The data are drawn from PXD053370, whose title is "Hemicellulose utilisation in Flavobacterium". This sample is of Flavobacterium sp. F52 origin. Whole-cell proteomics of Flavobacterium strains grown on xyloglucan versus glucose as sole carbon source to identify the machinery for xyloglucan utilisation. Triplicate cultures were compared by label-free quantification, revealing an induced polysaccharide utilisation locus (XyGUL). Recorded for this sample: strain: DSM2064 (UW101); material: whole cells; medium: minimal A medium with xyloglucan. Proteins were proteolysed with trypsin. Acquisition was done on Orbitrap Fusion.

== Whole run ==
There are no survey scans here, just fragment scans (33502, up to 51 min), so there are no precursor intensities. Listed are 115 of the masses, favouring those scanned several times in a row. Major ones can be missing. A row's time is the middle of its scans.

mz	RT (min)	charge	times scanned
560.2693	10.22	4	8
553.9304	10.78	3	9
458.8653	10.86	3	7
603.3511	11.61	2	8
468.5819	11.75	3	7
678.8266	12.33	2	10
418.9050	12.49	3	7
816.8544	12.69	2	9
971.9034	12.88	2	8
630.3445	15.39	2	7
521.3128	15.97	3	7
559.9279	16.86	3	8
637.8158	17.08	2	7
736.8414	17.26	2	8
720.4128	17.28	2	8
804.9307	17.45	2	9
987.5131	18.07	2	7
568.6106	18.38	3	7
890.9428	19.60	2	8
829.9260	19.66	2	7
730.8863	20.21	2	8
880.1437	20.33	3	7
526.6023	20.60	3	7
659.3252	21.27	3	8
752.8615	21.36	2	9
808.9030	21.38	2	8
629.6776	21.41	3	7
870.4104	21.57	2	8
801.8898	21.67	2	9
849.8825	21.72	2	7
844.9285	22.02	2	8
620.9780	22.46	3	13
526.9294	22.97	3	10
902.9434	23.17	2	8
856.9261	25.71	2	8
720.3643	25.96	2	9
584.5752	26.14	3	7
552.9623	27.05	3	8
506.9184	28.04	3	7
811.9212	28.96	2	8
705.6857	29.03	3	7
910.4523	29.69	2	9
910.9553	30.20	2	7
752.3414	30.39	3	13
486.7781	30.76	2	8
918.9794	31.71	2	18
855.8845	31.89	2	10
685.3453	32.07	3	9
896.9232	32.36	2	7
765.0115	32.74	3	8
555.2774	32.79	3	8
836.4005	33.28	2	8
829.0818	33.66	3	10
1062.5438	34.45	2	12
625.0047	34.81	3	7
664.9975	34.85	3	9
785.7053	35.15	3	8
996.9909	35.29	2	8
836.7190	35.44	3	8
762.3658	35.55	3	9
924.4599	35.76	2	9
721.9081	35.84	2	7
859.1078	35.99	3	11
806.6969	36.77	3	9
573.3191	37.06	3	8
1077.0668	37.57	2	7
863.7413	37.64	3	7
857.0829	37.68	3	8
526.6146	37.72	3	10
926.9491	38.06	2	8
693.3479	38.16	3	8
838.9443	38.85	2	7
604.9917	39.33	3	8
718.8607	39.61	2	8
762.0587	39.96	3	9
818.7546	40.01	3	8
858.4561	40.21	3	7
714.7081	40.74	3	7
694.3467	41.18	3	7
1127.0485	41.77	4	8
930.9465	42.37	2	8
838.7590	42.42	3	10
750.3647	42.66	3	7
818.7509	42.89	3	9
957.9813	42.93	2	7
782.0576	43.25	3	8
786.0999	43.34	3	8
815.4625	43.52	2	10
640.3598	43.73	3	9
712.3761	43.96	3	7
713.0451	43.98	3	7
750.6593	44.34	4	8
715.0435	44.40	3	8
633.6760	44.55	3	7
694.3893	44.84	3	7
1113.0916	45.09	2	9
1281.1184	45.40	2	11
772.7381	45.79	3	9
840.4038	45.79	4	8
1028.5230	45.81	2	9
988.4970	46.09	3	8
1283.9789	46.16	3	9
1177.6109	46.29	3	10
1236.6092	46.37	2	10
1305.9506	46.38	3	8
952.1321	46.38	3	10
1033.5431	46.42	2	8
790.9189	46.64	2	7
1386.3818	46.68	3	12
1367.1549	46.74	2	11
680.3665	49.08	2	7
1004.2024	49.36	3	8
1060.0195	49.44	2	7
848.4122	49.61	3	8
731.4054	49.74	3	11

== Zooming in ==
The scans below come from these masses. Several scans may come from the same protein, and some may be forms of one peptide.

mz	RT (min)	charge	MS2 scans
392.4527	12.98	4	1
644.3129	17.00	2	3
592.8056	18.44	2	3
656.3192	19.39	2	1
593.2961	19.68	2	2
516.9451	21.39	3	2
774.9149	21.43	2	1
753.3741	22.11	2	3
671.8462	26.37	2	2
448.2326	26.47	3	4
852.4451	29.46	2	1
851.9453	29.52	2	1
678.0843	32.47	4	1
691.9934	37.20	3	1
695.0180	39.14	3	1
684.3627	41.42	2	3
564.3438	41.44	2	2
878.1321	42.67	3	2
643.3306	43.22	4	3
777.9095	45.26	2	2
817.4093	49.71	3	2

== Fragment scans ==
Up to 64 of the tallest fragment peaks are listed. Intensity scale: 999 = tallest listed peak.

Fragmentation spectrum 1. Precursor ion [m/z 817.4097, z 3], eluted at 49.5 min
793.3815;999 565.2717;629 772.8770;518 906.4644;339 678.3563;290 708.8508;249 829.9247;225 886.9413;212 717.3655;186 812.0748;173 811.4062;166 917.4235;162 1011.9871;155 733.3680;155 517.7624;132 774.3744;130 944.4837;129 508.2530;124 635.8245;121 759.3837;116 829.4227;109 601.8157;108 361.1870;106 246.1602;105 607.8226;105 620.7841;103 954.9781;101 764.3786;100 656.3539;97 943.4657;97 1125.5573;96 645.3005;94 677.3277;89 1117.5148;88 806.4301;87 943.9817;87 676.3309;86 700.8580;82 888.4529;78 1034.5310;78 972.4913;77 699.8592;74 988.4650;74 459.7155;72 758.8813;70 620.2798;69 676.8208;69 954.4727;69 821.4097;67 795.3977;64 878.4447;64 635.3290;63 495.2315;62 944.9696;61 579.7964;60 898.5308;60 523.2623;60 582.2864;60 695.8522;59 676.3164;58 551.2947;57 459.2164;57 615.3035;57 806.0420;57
Assigned peaks: {"246.16": "y2 +AR", "361.19": "y3 +D", "508.25": "y4 +F", "565.27": "y5 +G", "678.36": "y6 +L", "793.38": "y7 +D", "906.46": "y8 +I", "1034.53": "y9 +Q", "517.76": "y9++", "582.29": "y10++ +E", "676.33": "y12++ +TS", "954.47": "y16++", "1011.99": "y17++ +D", "1125.56": "y19++ +NL", "656.35": "b6", "708.85": "b12++", "772.88": "b13++ +Q", "829.42": "b14++ +I", "886.94": "b15++ +D", "943.47": "b16++ +L", "888.45": "y8-H2O", "635.33": "b11-H2O++", "635.82": "b11-NH3++", "699.86": "b12-H2O++", "764.38": "b13-NH3++", "811.41": "precursor-H2O+++", "954.98": "y16++ 13C"}
Ranked matches: {"LSNLDLKWETSEQIDLGFDAR": "99%"}

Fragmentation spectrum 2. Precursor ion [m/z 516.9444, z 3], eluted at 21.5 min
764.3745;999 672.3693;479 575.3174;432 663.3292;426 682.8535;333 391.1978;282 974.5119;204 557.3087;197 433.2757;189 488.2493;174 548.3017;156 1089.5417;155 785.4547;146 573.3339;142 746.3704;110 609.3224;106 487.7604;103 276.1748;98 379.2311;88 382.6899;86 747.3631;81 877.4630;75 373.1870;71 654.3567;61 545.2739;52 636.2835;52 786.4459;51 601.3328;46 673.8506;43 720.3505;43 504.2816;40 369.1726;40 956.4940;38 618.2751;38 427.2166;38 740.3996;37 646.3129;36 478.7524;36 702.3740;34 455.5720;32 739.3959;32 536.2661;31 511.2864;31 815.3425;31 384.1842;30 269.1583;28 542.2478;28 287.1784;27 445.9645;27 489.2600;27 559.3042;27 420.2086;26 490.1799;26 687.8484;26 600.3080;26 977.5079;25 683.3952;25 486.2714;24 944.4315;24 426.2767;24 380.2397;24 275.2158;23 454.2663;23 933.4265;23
Assigned peaks: {"433.28": "y4", "548.30": "y5 +D", "663.33": "y6 +D", "764.37": "y7 +T", "382.69": "y7++", "877.46": "y8 +I", "974.51": "y9 +P", "487.76": "y9++", "1089.54": "y10 +D", "545.27": "y10++", "609.32": "y11++ +K", "682.85": "y12++ +F", "455.57": "y12+++", "739.40": "y13++ +I", "575.32": "b5", "672.37": "b6 +P", "785.45": "b7 +I", "746.37": "y7-H2O", "956.49": "y9-H2O", "478.75": "y9-H2O++", "536.27": "y10-H2O++", "673.85": "y12-H2O++", "557.31": "b5-H2O", "654.36": "b6-H2O", "391.20": "internal FKD", "427.22": "internal DPIT", "454.27": "internal KDPI", "488.25": "internal FKDP", "504.28": "internal IFKD", "542.25": "internal PITDD"}
Ranked matches: {"AIFKDPITDDGTKK": "99%"}

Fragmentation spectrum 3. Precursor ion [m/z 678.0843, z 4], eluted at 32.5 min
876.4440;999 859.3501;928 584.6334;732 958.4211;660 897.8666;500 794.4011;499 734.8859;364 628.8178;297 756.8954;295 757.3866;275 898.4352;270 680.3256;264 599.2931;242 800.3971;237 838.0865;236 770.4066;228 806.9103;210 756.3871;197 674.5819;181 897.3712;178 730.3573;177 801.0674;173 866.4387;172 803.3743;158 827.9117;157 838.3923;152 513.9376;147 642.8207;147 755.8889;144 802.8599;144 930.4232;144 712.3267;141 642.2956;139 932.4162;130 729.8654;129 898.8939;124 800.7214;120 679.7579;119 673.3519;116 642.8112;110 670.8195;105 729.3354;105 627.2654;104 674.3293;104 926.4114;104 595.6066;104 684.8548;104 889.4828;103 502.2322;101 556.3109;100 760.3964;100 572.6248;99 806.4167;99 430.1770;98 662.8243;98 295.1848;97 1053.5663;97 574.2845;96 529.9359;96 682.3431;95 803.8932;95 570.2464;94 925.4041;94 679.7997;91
Assigned peaks: -
Ranked matches: no reliable match

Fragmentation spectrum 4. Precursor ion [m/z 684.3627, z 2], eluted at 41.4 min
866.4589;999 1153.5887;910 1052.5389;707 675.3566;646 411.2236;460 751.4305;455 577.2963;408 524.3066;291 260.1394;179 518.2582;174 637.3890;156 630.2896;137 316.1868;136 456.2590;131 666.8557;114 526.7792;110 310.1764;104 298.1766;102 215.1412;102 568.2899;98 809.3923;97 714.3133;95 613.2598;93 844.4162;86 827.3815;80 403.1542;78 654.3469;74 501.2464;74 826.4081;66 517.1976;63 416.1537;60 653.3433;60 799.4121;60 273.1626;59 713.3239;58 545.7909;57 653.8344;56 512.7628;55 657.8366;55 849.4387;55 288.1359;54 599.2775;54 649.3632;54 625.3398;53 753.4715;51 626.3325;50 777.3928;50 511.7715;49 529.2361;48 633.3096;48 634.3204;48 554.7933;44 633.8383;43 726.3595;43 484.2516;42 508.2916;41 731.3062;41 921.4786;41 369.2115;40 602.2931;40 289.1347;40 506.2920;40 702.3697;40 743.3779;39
Assigned peaks: {"310.18": "y2 +YK", "411.22": "y3 +T", "524.31": "y4 +L", "637.39": "y5 +L", "751.43": "y6 +N", "866.46": "y7 +D", "1052.54": "y8 +W", "526.78": "y8++", "1153.59": "y9 +T", "577.30": "y9++", "633.84": "y10++ +L", "215.14": "b2 +TL", "316.19": "b3 +T", "844.42": "b7", "506.29": "y4-H2O", "849.44": "y7-NH3", "518.26": "y8-NH3++", "568.29": "y9-H2O++", "298.18": "b3-H2O", "484.25": "b4-H2O", "599.28": "b5-H2O", "713.32": "b6-H2O", "714.31": "b6-NH3", "826.41": "b7-H2O", "827.38": "b7-NH3", "675.36": "precursor-H2O++", "260.14": "internal TW-CO", "288.14": "internal TW", "416.15": "internal WDN", "529.24": "internal WDNL"}
Ranked matches: {"TLTWDNLLTYK": "99%"}

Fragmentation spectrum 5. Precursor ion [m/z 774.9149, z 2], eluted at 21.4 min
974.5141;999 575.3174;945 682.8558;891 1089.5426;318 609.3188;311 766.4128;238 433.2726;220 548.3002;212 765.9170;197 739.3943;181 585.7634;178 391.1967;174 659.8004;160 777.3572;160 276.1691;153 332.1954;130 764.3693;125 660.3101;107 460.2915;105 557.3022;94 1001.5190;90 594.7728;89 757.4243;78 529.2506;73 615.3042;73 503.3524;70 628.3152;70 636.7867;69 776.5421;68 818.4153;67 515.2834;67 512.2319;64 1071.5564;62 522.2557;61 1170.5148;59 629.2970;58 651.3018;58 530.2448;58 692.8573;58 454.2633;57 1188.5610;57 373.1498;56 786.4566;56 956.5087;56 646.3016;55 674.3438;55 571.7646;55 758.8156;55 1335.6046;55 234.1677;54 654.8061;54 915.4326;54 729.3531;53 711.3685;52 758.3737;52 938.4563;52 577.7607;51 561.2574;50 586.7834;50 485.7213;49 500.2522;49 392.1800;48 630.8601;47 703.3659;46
The same neutral mass as scan 2, at another charge and at about the same time. Recurring here: scan 2's y4, y5, y7, y9, y10, y11++, y12++ and y13++.
Assigned peaks: {"433.27": "y4", "548.30": "y5 +D", "764.37": "y7 +TD", "974.51": "y9 +PI", "1089.54": "y10 +D", "609.32": "y11++ +K", "682.86": "y12++ +F", "739.39": "y13++ +I", "332.20": "b3 +AIF", "460.29": "b4 +K", "575.32": "b5 +D", "1001.52": "b9", "646.30": "y6-NH3", "956.51": "y9-H2O", "674.34": "y12-NH3++", "557.30": "b5-H2O", "629.30": "b12-NH3++", "692.86": "b13-H2O++", "765.92": "precursor-H2O++", "766.41": "precursor-NH3++", "276.17": "internal FK", "391.20": "internal FKD", "454.26": "internal KDPI"}
Ranked matches: {"AIFKDPITDDGTKK": "99%"}

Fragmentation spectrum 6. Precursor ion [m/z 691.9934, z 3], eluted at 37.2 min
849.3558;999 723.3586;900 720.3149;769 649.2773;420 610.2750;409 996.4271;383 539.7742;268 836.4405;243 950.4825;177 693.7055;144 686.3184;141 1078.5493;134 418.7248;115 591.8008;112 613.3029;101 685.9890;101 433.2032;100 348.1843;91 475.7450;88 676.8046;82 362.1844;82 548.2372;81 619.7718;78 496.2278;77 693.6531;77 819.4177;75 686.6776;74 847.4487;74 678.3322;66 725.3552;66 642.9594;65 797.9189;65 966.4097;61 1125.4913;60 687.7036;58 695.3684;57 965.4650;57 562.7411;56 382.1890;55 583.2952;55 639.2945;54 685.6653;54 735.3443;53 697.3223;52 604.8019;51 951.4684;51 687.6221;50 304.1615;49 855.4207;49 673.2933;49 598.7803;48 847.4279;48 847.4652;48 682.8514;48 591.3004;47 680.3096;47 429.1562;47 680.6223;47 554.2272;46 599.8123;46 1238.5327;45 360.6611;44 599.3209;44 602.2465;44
Assigned peaks: {"304.16": "y2 +ER", "433.20": "y3 +E", "548.24": "y4 +D", "649.28": "y5 +T", "720.31": "y6 +A", "360.66": "y6++", "849.36": "y7 +E", "996.43": "y8 +F", "562.74": "y9++ +Q", "1238.53": "y10 +N", "619.77": "y10++", "382.19": "b3 +MHL", "496.23": "b4 +N", "610.28": "b5 +N", "723.36": "b6 +I", "362.18": "b6++", "836.44": "b7 +I", "418.72": "b7++", "950.48": "b8 +N", "475.75": "b8++", "1078.55": "b9 +Q", "539.77": "b9++", "613.30": "b10++ +F", "554.23": "y9-NH3++", "819.42": "b7-NH3", "604.80": "b10-NH3++", "695.37": "a6", "685.99": "precursor-H2O+++", "686.32": "precursor-NH3+++"}
Ranked matches: {"MHLNNIINQFEATDEER": "99%"}

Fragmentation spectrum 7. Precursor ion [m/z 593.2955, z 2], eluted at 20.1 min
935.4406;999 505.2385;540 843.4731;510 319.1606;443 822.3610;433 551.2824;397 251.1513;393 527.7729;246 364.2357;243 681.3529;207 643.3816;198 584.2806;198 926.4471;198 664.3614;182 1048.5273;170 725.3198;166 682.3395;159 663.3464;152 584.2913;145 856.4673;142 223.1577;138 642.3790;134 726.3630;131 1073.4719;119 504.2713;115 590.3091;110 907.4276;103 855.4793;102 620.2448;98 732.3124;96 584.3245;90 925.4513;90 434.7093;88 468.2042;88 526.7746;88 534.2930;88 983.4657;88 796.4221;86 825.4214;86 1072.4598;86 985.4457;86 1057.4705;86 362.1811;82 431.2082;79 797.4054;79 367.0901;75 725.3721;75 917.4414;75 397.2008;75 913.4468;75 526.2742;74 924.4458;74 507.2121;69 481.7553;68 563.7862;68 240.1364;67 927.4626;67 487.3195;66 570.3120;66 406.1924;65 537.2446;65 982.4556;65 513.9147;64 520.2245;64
Assigned peaks: {"319.16": "y3 +N[Deamidated]GK", "505.24": "y4 +W", "822.36": "y7 +STE", "935.44": "y8 +I", "1048.53": "y9 +I", "251.15": "b2 +HI", "364.24": "b3 +I", "681.35": "b6 +STE", "982.46": "b8 +WN[Deamidated]", "917.44": "y8-H2O", "663.35": "b6-H2O", "223.16": "a2", "584.29": "precursor-H2O++"}
Ranked matches: {"HIISTEWN[Deamidated]GK": "95%"}

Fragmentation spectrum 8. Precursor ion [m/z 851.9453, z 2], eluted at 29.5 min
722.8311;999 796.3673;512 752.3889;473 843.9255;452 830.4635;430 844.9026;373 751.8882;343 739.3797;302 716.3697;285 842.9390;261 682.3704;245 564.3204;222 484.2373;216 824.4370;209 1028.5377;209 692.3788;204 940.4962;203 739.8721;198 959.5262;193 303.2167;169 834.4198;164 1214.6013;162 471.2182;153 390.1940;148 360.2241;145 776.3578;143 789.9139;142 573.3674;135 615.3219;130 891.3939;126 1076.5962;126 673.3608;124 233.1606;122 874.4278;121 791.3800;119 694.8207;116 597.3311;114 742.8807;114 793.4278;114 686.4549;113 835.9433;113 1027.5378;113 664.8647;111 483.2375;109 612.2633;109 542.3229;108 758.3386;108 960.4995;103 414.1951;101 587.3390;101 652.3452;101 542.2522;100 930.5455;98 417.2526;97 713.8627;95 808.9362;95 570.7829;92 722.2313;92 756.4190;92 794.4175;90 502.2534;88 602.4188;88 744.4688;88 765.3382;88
Assigned peaks: {"360.22": "y3 +VNK", "830.46": "y8", "959.53": "y9 +E", "716.37": "y13++", "751.89": "y14++ +A", "502.25": "b5", "756.42": "y7-NH3", "742.88": "y14-H2O++", "484.24": "b5-H2O", "597.33": "b6-H2O", "842.94": "precursor-H2O++", "752.39": "y14++ 13C"}
Ranked matches: {"SIAETLEEGGDKIVNK": "90%"}

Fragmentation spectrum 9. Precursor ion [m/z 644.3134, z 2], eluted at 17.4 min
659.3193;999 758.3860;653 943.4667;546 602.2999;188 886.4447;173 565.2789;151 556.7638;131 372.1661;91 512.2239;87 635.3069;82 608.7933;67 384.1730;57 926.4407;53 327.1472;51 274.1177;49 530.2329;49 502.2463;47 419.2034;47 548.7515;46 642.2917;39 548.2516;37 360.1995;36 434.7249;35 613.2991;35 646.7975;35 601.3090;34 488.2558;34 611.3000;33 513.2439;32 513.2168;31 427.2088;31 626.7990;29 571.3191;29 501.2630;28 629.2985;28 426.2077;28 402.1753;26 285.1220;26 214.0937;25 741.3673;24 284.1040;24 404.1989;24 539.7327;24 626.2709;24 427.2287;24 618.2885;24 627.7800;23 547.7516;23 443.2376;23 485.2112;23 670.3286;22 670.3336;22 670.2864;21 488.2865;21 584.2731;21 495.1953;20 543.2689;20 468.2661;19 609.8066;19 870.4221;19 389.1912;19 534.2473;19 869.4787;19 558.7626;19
Assigned peaks: {"360.20": "y3 +NAR", "488.26": "y4 +Q", "602.30": "y5 +N", "659.32": "y6 +G", "758.39": "y7 +V", "886.44": "y8 +Q", "943.47": "y9 +G", "565.28": "y10++ +W", "608.79": "y11++ +S", "402.18": "b4", "530.23": "b5 +Q", "629.30": "b6 +V", "642.29": "y6-NH3", "741.37": "y7-NH3", "926.44": "y9-NH3", "556.76": "y10-NH3++", "327.15": "b3-H2O", "512.22": "b5-H2O", "601.31": "a6", "635.31": "precursor-H2O++", "274.12": "internal SW", "372.17": "internal WGQ"}
Ranked matches: {"ASWGQVGNQNAR": "99%"}

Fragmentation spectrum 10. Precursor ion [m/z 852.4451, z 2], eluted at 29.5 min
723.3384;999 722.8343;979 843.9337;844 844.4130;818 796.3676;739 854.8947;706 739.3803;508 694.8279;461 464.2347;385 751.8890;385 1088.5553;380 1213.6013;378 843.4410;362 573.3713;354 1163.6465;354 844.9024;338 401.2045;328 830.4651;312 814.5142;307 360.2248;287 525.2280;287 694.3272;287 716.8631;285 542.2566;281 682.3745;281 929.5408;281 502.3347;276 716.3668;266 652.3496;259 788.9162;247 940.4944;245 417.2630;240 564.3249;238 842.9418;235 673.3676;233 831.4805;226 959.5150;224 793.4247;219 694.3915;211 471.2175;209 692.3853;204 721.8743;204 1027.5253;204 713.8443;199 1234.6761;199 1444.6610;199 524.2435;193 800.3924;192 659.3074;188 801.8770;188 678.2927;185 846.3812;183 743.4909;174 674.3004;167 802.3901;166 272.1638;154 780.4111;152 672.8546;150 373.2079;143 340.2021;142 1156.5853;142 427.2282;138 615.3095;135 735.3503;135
Assigned peaks: {"360.22": "y3 +VNK", "830.47": "y8", "959.52": "y9 +E", "1088.56": "y10 +E", "716.37": "y13++ +ETL", "751.89": "y14++ +A", "272.16": "b3 +SIA", "401.20": "b4 +E", "721.87": "b14++", "373.21": "a4", "842.94": "precursor-H2O++", "843.44": "precursor-NH3++", "716.86": "y13++ 13C"}
Ranked matches: {"SIAETLEEGGDKIVNK with an M+1 precursor": "99%"}

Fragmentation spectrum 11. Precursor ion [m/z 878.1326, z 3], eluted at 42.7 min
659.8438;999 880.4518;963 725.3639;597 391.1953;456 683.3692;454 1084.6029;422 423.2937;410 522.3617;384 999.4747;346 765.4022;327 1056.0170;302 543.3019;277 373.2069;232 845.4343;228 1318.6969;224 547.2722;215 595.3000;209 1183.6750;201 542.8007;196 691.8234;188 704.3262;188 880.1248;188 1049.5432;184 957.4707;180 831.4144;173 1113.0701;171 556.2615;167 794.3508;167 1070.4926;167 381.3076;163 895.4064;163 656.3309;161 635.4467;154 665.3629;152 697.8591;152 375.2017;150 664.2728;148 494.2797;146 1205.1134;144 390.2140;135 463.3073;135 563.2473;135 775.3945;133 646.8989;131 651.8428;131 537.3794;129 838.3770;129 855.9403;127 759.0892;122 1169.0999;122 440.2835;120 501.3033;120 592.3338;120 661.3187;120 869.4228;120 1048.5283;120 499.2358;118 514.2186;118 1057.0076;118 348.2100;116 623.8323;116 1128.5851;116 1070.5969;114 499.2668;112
Assigned peaks: {"373.21": "y3 +PEK", "501.30": "y4 +K", "1318.70": "y11", "659.84": "y11++", "725.36": "y12++ +M", "999.47": "y17++", "1056.02": "y18++ +I", "1169.10": "y20++ +LL", "522.36": "b5", "635.45": "b6 +I", "1084.60": "b10", "1183.68": "b11 +V", "423.29": "internal PVLL", "556.26": "internal PTELD"}
Ranked matches: {"VPVLLIGDYNVMPTELDVYKPEK": "90%"}

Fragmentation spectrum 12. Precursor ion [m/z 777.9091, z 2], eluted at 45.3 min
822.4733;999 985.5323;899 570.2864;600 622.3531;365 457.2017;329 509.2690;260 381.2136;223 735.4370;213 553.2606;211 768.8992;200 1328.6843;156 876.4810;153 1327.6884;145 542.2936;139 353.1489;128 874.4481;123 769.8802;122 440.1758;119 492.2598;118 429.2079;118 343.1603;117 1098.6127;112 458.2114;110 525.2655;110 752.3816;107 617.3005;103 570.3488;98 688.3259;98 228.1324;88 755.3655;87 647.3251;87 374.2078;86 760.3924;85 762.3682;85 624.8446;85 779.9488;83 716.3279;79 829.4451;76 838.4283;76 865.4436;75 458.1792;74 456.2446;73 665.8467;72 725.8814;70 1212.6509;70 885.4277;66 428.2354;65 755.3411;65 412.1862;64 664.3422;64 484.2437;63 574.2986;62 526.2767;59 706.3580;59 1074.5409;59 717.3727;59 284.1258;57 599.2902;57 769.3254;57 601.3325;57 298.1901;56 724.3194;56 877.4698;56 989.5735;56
Assigned peaks: {"381.21": "y3 +SFK", "509.27": "y4 +Q", "622.35": "y5 +L", "735.44": "y6 +L", "822.47": "y7 +S", "985.53": "y8 +Y", "1098.61": "y9 +L", "1212.65": "y10 +N", "1327.69": "y11 +D", "664.34": "y11++", "228.13": "b2 +NI", "343.16": "b3 +D", "457.20": "b4 +N", "570.29": "b5 +L", "440.18": "b4-NH3", "553.26": "b5-NH3", "716.33": "b6-NH3", "429.21": "a4", "542.29": "a5", "768.90": "precursor-H2O++", "456.24": "internal IDNL", "1328.68": "y11 13C"}
Ranked matches: {"NIDNLYSLLQSFK": "99%"}

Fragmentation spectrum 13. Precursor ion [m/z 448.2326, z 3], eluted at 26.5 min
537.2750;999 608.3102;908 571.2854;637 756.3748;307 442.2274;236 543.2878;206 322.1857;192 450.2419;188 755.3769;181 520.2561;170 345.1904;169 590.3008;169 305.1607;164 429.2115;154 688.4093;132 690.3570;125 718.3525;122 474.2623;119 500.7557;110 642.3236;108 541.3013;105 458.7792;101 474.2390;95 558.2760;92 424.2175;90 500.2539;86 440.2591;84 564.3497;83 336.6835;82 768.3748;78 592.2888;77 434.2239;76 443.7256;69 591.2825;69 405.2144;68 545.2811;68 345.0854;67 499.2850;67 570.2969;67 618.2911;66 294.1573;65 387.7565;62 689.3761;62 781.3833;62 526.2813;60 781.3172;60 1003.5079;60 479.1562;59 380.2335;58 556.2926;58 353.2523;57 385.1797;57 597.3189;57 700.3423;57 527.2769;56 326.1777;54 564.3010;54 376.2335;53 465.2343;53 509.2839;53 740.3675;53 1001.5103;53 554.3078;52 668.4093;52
Assigned peaks: {"322.19": "y2 +FR", "450.24": "y3 +Q", "537.28": "y4 +S", "608.31": "y5 +A", "755.38": "y6 +F", "500.25": "y8++ +PF", "564.30": "y9++ +K", "305.16": "y2-NH3", "590.30": "y5-H2O", "591.28": "y5-NH3", "326.18": "b3-H2O", "424.22": "b4-NH3", "570.30": "b5-H2O", "571.29": "b5-NH3", "718.35": "b6-NH3", "442.23": "precursor-H2O+++"}
Ranked matches: {"QSKPFFASQFR": "99%"}

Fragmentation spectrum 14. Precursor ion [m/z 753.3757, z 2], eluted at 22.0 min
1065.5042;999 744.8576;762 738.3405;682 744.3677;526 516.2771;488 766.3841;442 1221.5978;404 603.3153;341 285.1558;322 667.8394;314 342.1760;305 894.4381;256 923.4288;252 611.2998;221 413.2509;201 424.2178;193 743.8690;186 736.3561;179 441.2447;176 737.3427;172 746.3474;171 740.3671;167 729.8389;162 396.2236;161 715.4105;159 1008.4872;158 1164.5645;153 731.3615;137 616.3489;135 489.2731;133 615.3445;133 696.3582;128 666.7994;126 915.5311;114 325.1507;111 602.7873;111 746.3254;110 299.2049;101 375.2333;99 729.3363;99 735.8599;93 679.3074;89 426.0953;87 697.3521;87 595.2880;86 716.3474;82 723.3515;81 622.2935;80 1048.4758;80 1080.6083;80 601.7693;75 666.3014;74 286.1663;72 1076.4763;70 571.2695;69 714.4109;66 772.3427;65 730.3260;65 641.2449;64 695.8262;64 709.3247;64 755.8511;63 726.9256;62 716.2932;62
Assigned peaks: {"375.23": "y3 +SLR", "489.27": "y4 +N", "603.32": "y5 +N", "766.38": "y6 +Y", "894.44": "y7 +Q", "1008.49": "y8 +N", "1065.50": "y9 +G", "1164.56": "y10 +V", "1221.60": "y11 +G", "611.30": "y11++", "667.84": "y12++ +I", "696.36": "y13++ +G", "285.16": "b3 +NGI", "342.18": "b4 +G", "441.24": "b5 +V", "740.37": "b8 +GNQ", "1048.48": "y9-NH3", "602.79": "y11-NH3++", "325.15": "b4-NH3", "424.22": "b5-NH3", "595.29": "b7-NH3", "723.35": "b8-NH3", "413.25": "a5", "744.37": "precursor-H2O++", "744.86": "precursor-NH3++"}
Ranked matches: {"NGIGVGNQYNNSLR": "99%"}

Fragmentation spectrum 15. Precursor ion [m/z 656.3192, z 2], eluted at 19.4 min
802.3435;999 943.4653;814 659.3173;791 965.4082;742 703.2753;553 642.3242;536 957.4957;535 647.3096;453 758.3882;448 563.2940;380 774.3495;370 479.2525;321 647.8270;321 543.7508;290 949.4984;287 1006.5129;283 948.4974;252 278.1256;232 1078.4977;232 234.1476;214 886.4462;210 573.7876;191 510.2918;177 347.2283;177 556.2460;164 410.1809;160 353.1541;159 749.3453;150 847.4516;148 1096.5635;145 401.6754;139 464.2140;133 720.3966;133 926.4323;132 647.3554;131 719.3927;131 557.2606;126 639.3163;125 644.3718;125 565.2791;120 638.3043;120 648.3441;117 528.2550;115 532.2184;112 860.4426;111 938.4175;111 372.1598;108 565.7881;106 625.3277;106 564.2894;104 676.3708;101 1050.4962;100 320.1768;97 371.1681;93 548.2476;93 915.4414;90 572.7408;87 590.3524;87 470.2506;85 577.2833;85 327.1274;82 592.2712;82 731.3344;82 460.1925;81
Assigned peaks: {"563.29": "y5", "676.37": "y6 +I", "749.35": "b6", "731.33": "b6-H2O", "647.31": "precursor-H2O++"}
Ranked matches: {"DYDNKIPYGAR": "60%"}

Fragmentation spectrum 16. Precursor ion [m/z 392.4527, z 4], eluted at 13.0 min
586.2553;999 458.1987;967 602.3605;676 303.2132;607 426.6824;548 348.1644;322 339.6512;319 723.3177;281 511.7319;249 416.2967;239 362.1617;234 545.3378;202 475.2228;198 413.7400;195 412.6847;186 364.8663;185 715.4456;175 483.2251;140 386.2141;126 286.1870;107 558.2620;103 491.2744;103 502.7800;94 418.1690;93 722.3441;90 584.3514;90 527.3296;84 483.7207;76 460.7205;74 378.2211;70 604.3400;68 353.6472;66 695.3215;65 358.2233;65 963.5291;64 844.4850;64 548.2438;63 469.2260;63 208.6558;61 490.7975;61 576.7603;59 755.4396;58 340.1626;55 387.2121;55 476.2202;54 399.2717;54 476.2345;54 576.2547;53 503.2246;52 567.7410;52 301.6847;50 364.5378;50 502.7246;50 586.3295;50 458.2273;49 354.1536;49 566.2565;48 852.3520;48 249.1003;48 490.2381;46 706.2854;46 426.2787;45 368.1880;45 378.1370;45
Assigned peaks: {"303.21": "y2 +KR", "416.30": "y3 +L", "208.66": "y3++", "545.34": "y4 +E", "602.36": "y5 +G", "301.68": "y5++", "715.45": "y6 +L", "358.22": "y6++", "844.49": "y7 +E", "491.27": "y8++ +H", "458.20": "b4", "586.26": "b5 +Q", "723.32": "b6 +H", "362.16": "b6++", "852.35": "b7 +E", "426.68": "b7++", "483.23": "b8++ +L", "511.73": "b9++ +G", "576.25": "b10++ +E", "286.19": "y2-NH3", "399.27": "y3-NH3", "527.33": "y4-H2O", "584.35": "y5-H2O", "413.74": "y7-H2O++", "963.53": "y8-H2O", "706.29": "b6-NH3", "353.65": "b6-NH3++", "418.17": "b7-NH3++", "502.72": "b9-H2O++", "503.22": "b9-NH3++", "567.74": "b10-NH3++", "558.26": "a5", "695.32": "a6", "576.76": "b10++ 13C"}
Ranked matches: {"ARDDQHELGELKR": "99%"}

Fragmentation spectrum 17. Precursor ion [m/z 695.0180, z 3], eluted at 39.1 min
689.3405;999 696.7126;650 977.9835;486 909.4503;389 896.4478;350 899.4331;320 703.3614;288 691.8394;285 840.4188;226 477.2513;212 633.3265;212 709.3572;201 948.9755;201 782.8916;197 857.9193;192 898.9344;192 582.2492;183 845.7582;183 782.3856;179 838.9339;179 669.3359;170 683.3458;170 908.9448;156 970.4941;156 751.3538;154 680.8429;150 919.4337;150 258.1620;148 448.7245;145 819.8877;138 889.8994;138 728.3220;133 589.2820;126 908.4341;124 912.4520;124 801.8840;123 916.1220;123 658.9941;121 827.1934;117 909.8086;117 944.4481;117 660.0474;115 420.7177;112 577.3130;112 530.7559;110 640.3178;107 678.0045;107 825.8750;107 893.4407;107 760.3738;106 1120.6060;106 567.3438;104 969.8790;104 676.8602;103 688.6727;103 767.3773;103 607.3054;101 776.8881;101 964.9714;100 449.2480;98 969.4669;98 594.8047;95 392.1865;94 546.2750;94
Assigned peaks: {"703.36": "y7", "840.42": "y8 +H", "420.72": "y8++", "477.25": "y9++ +L", "782.39": "y14++", "838.93": "y15++ +L", "977.98": "y17++ +YD", "896.45": "b7", "448.72": "b7++", "919.43": "b16++", "969.47": "y17-NH3++", "751.35": "b6-NH3", "689.34": "precursor-NH3+++", "782.89": "y14++ 13C"}
Ranked matches: {"KYDLFTQYALHAADEAVK": "90%"}

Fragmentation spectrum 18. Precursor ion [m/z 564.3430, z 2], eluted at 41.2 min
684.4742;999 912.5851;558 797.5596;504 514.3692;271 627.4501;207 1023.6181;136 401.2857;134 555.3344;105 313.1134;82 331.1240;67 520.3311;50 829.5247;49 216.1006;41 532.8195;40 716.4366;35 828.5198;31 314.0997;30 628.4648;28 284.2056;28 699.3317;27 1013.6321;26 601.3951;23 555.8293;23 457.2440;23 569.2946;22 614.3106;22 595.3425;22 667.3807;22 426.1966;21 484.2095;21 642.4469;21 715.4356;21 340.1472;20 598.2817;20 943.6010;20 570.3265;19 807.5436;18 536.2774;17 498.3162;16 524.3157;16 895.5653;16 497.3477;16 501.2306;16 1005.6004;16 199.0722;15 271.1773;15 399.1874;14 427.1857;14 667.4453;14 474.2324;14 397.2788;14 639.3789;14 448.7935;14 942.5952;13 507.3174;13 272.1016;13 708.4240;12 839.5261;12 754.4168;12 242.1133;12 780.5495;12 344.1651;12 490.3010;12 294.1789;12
Assigned peaks: {"401.29": "y3 +LIR", "514.37": "y4 +L", "627.45": "y5 +L", "684.47": "y6 +G", "797.56": "y7 +L", "912.59": "y8 +D", "1013.63": "y9 +T", "507.32": "y9++", "331.12": "b3 +NTD", "501.23": "b5 +LG", "614.31": "b6 +L", "271.18": "y2-NH3", "497.35": "y4-NH3", "667.45": "y6-NH3", "895.57": "y8-NH3", "498.32": "y9-H2O++", "199.07": "b2-NH3", "313.11": "b3-H2O", "314.10": "b3-NH3", "426.20": "b4-H2O", "427.19": "b4-NH3", "555.33": "precursor-H2O++", "555.83": "precursor-NH3++", "397.28": "internal LGLL"}
Ranked matches: {"NTDLGLLLIR": "85%", "NTDLGLLLLR": "15%"}

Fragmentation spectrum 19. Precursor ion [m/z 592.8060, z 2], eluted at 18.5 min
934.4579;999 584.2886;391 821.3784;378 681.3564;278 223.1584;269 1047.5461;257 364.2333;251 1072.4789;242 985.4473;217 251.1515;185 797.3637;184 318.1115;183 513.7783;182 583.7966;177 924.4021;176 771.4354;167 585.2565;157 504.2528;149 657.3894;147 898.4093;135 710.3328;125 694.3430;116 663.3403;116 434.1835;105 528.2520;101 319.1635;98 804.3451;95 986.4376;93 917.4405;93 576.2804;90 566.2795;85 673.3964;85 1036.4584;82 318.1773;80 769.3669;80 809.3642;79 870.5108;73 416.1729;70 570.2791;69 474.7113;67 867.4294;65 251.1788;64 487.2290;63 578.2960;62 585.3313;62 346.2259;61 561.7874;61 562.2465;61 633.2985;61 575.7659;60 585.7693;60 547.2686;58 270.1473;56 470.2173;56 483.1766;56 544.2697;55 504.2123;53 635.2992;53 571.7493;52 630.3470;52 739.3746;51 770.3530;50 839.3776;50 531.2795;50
Compared with scan 7, the neutral mass is about 0.98 Da lighter. Recurring here: scan 7's b2, b3 and b6. Shifted by that mass: scan 7's y3 to 318.18, y4 to 504.25, y7 to 821.38, y8 to 934.46, y9 to 1047.55.
Assigned peaks: {"318.18": "y3 +NGK", "504.25": "y4 +W", "633.30": "y5 +E", "821.38": "y7 +ST", "934.46": "y8 +I", "1047.55": "y9 +I", "251.15": "b2 +HI", "364.23": "b3 +I", "681.36": "b6 +STE", "867.43": "b7 +W", "487.23": "y4-NH3", "804.35": "y7-NH3", "917.44": "y8-NH3", "346.23": "b3-H2O", "663.34": "b6-H2O", "223.16": "a2", "583.80": "precursor-H2O++", "584.29": "precursor-NH3++", "504.21": "internal STEW"}
Ranked matches: {"HIISTEWNGK": "99%"}

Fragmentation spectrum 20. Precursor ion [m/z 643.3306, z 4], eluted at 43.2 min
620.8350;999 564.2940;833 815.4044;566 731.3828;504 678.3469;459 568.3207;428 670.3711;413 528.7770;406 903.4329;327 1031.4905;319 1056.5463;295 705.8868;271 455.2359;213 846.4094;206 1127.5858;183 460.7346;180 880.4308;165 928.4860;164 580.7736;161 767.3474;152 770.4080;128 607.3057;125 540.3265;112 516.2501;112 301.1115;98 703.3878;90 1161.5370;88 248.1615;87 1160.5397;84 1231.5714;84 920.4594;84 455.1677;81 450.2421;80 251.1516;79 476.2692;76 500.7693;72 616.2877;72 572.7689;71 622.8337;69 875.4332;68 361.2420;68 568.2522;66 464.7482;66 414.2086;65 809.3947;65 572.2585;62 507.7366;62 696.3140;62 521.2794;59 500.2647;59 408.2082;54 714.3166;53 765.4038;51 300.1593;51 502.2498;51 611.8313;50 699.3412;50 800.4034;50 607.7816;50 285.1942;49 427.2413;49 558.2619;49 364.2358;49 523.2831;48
Assigned peaks: -
Ranked matches: unknown
A peptide near this m/z would explain some peaks: GFLHLYNGQEAVLAGALHAMDLTK [z=4] - y2 248.16, y3 361.24, y4 476.27, b5 568.32, y6 678.35, b6 731.38, y7 815.40, y8 928.49, y10 1056.55, y11 1127.59

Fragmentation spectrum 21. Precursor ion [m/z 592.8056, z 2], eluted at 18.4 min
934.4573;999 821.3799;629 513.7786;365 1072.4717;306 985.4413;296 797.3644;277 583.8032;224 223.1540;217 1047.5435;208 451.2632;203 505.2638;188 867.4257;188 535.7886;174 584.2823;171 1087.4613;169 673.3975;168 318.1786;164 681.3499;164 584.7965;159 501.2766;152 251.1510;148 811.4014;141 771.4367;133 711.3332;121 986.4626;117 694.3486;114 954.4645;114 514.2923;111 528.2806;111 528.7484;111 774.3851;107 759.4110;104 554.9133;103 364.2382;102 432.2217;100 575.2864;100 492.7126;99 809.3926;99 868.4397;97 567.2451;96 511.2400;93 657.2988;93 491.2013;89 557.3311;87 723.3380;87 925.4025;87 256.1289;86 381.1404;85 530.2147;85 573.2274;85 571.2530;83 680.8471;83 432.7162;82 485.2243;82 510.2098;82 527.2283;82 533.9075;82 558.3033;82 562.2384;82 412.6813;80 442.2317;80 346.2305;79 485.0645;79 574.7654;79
Same precursor as scan 19 and at about the same time. Shared peaks include that scan's b2, b3, b6, b7, y3, y7, y8 and y9.
Assigned peaks: {"318.18": "y3 +NGK", "821.38": "y7", "934.46": "y8 +I", "1047.54": "y9 +I", "251.15": "b2 +HI", "364.24": "b3 +I", "451.26": "b4 +S", "681.35": "b6 +TE", "867.43": "b7 +W", "346.23": "b3-H2O", "511.24": "b9-NH3++", "223.15": "a2", "583.80": "precursor-H2O++", "584.28": "precursor-NH3++"}
Ranked matches: {"HIISTEWNGK": "99%"}

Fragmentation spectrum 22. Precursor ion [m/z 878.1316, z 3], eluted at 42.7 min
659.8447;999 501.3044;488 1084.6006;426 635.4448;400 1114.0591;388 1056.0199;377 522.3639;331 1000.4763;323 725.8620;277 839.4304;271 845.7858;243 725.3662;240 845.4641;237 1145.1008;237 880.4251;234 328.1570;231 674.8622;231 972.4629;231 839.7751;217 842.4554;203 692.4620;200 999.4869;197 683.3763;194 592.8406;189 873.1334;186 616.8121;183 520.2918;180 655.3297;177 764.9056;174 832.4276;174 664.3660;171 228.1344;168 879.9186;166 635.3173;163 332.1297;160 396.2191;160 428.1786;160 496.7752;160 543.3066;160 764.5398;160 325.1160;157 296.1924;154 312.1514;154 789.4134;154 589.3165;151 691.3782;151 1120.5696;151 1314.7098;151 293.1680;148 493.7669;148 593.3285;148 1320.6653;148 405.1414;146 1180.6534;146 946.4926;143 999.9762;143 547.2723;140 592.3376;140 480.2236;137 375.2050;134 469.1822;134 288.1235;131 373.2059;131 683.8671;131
Same precursor as scan 11 and at about the same time. Shared peaks include scan 11's b6, b10, y3, y4, y11++, y12++, y17++ and y18++.
Assigned peaks: {"373.21": "y3 +PEK", "501.30": "y4 +K", "664.37": "y5 +Y", "1120.57": "y9", "659.84": "y11++ +PT", "725.37": "y12++ +M", "999.49": "y17++", "1056.02": "y18++ +I", "296.19": "b3 +VPV", "522.36": "b5 +LL", "635.44": "b6 +I", "692.46": "b7 +G", "1084.60": "b10 +DYN", "1314.71": "b12 +VM", "655.33": "internal PTELDV", "725.86": "y12++ 13C"}
Ranked matches: {"VPVLLIGDYNVMPTELDVYKPEK": "99%"}

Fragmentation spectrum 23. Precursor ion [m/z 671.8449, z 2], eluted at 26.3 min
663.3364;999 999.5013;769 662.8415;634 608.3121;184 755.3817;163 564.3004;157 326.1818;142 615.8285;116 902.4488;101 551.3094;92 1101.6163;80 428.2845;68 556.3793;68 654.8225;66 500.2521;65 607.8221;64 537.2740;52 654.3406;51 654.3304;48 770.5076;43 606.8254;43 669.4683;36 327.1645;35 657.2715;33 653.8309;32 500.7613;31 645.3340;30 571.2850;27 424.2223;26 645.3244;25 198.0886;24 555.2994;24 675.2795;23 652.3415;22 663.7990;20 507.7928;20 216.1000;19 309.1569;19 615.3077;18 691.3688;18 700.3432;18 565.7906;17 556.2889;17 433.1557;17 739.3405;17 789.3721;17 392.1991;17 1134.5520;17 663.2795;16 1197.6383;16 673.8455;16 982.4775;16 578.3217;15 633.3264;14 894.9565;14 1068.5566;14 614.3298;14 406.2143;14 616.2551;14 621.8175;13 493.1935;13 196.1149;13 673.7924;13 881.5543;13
Same neutral mass as scan 13, in a different charge state and at about the same time. Recurring here: scan 13's y4, y5, y6, y8++ and y9++.
Assigned peaks: {"537.27": "y4", "608.31": "y5 +A", "755.38": "y6 +F", "902.45": "y7 +F", "999.50": "y8 +P", "500.25": "y8++", "564.30": "y9++ +K", "607.82": "y10++ +S", "216.10": "b2 +QS", "982.48": "y8-NH3", "555.30": "y9-H2O++", "198.09": "b2-H2O", "326.18": "b3-H2O", "327.16": "b3-NH3", "424.22": "b4-NH3", "571.29": "b5-NH3", "662.84": "precursor-H2O++", "663.34": "precursor-NH3++"}
Ranked matches: {"QSKPFFASQFR": "99%"}

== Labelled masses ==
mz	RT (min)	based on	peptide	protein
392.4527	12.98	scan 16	ARDDQHELGELKR	-
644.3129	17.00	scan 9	ASWGQVGNQNAR	SusC-like TonB-dependent receptor (A0A444W0Q7)
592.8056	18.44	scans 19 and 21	HIISTEWNGK	-
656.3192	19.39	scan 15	DYDNKIPYGAR (uncertain)	-
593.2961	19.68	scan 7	HIISTEWN[Deamidated]GK	-
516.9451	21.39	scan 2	AIFKDPITDDGTKK	a variant or close relative of Nicotinamide phosphoribosyltransferase (A0AAI8GB19)
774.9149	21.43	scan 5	AIFKDPITDDGTKK	a variant or close relative of Nicotinamide phosphoribosyltransferase (A0AAI8GB19)
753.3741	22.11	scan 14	NGIGVGNQYNNSLR	SusC-like TonB-dependent receptor (A0A444W0Q7)
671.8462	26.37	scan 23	QSKPFFASQFR	SusC-like TonB-dependent receptor (A0A444W0Q7)
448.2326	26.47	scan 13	QSKPFFASQFR	SusC-like TonB-dependent receptor (A0A444W0Q7)
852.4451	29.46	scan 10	SIAETLEEGGDKIVNK with an M+1 precursor	-
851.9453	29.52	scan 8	SIAETLEEGGDKIVNK	-
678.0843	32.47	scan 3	unassigned	-
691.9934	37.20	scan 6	MHLNNIINQFEATDEER	mvaA
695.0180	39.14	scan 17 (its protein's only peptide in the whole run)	KYDLFTQYALHAADEAVK	3-oxoacyl-[acyl-carrier-protein] synthase 2 (A0A444VXD9) (rests on one peptide)
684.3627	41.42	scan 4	TLTWDNLLTYK	SusC-like TonB-dependent receptor (A0A444W0Q7)
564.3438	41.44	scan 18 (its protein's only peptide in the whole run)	NTDLGLLLIR	DoxX family protein (A0A444VZJ7) (rests on one peptide)
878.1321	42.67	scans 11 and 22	VPVLLIGDYNVMPTELDVYKPEK	-
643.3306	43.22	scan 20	unassigned	-
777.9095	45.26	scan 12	NIDNLYSLLQSFK	-
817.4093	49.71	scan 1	LSNLDLKWETSEQIDLGFDAR	SusC-like TonB-dependent receptor (A0A444W0Q7)

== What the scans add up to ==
- Scans 1, 4, 9, 13, 14 and 23: 5 peptides of SusC-like TonB-dependent receptor (NU08_1765, A0A444W0Q7, Flavobacterium anhuiense). These scans cover residues 357-370, 480-490, 620-631, 664-684 and 954-964 of its 1019 residues.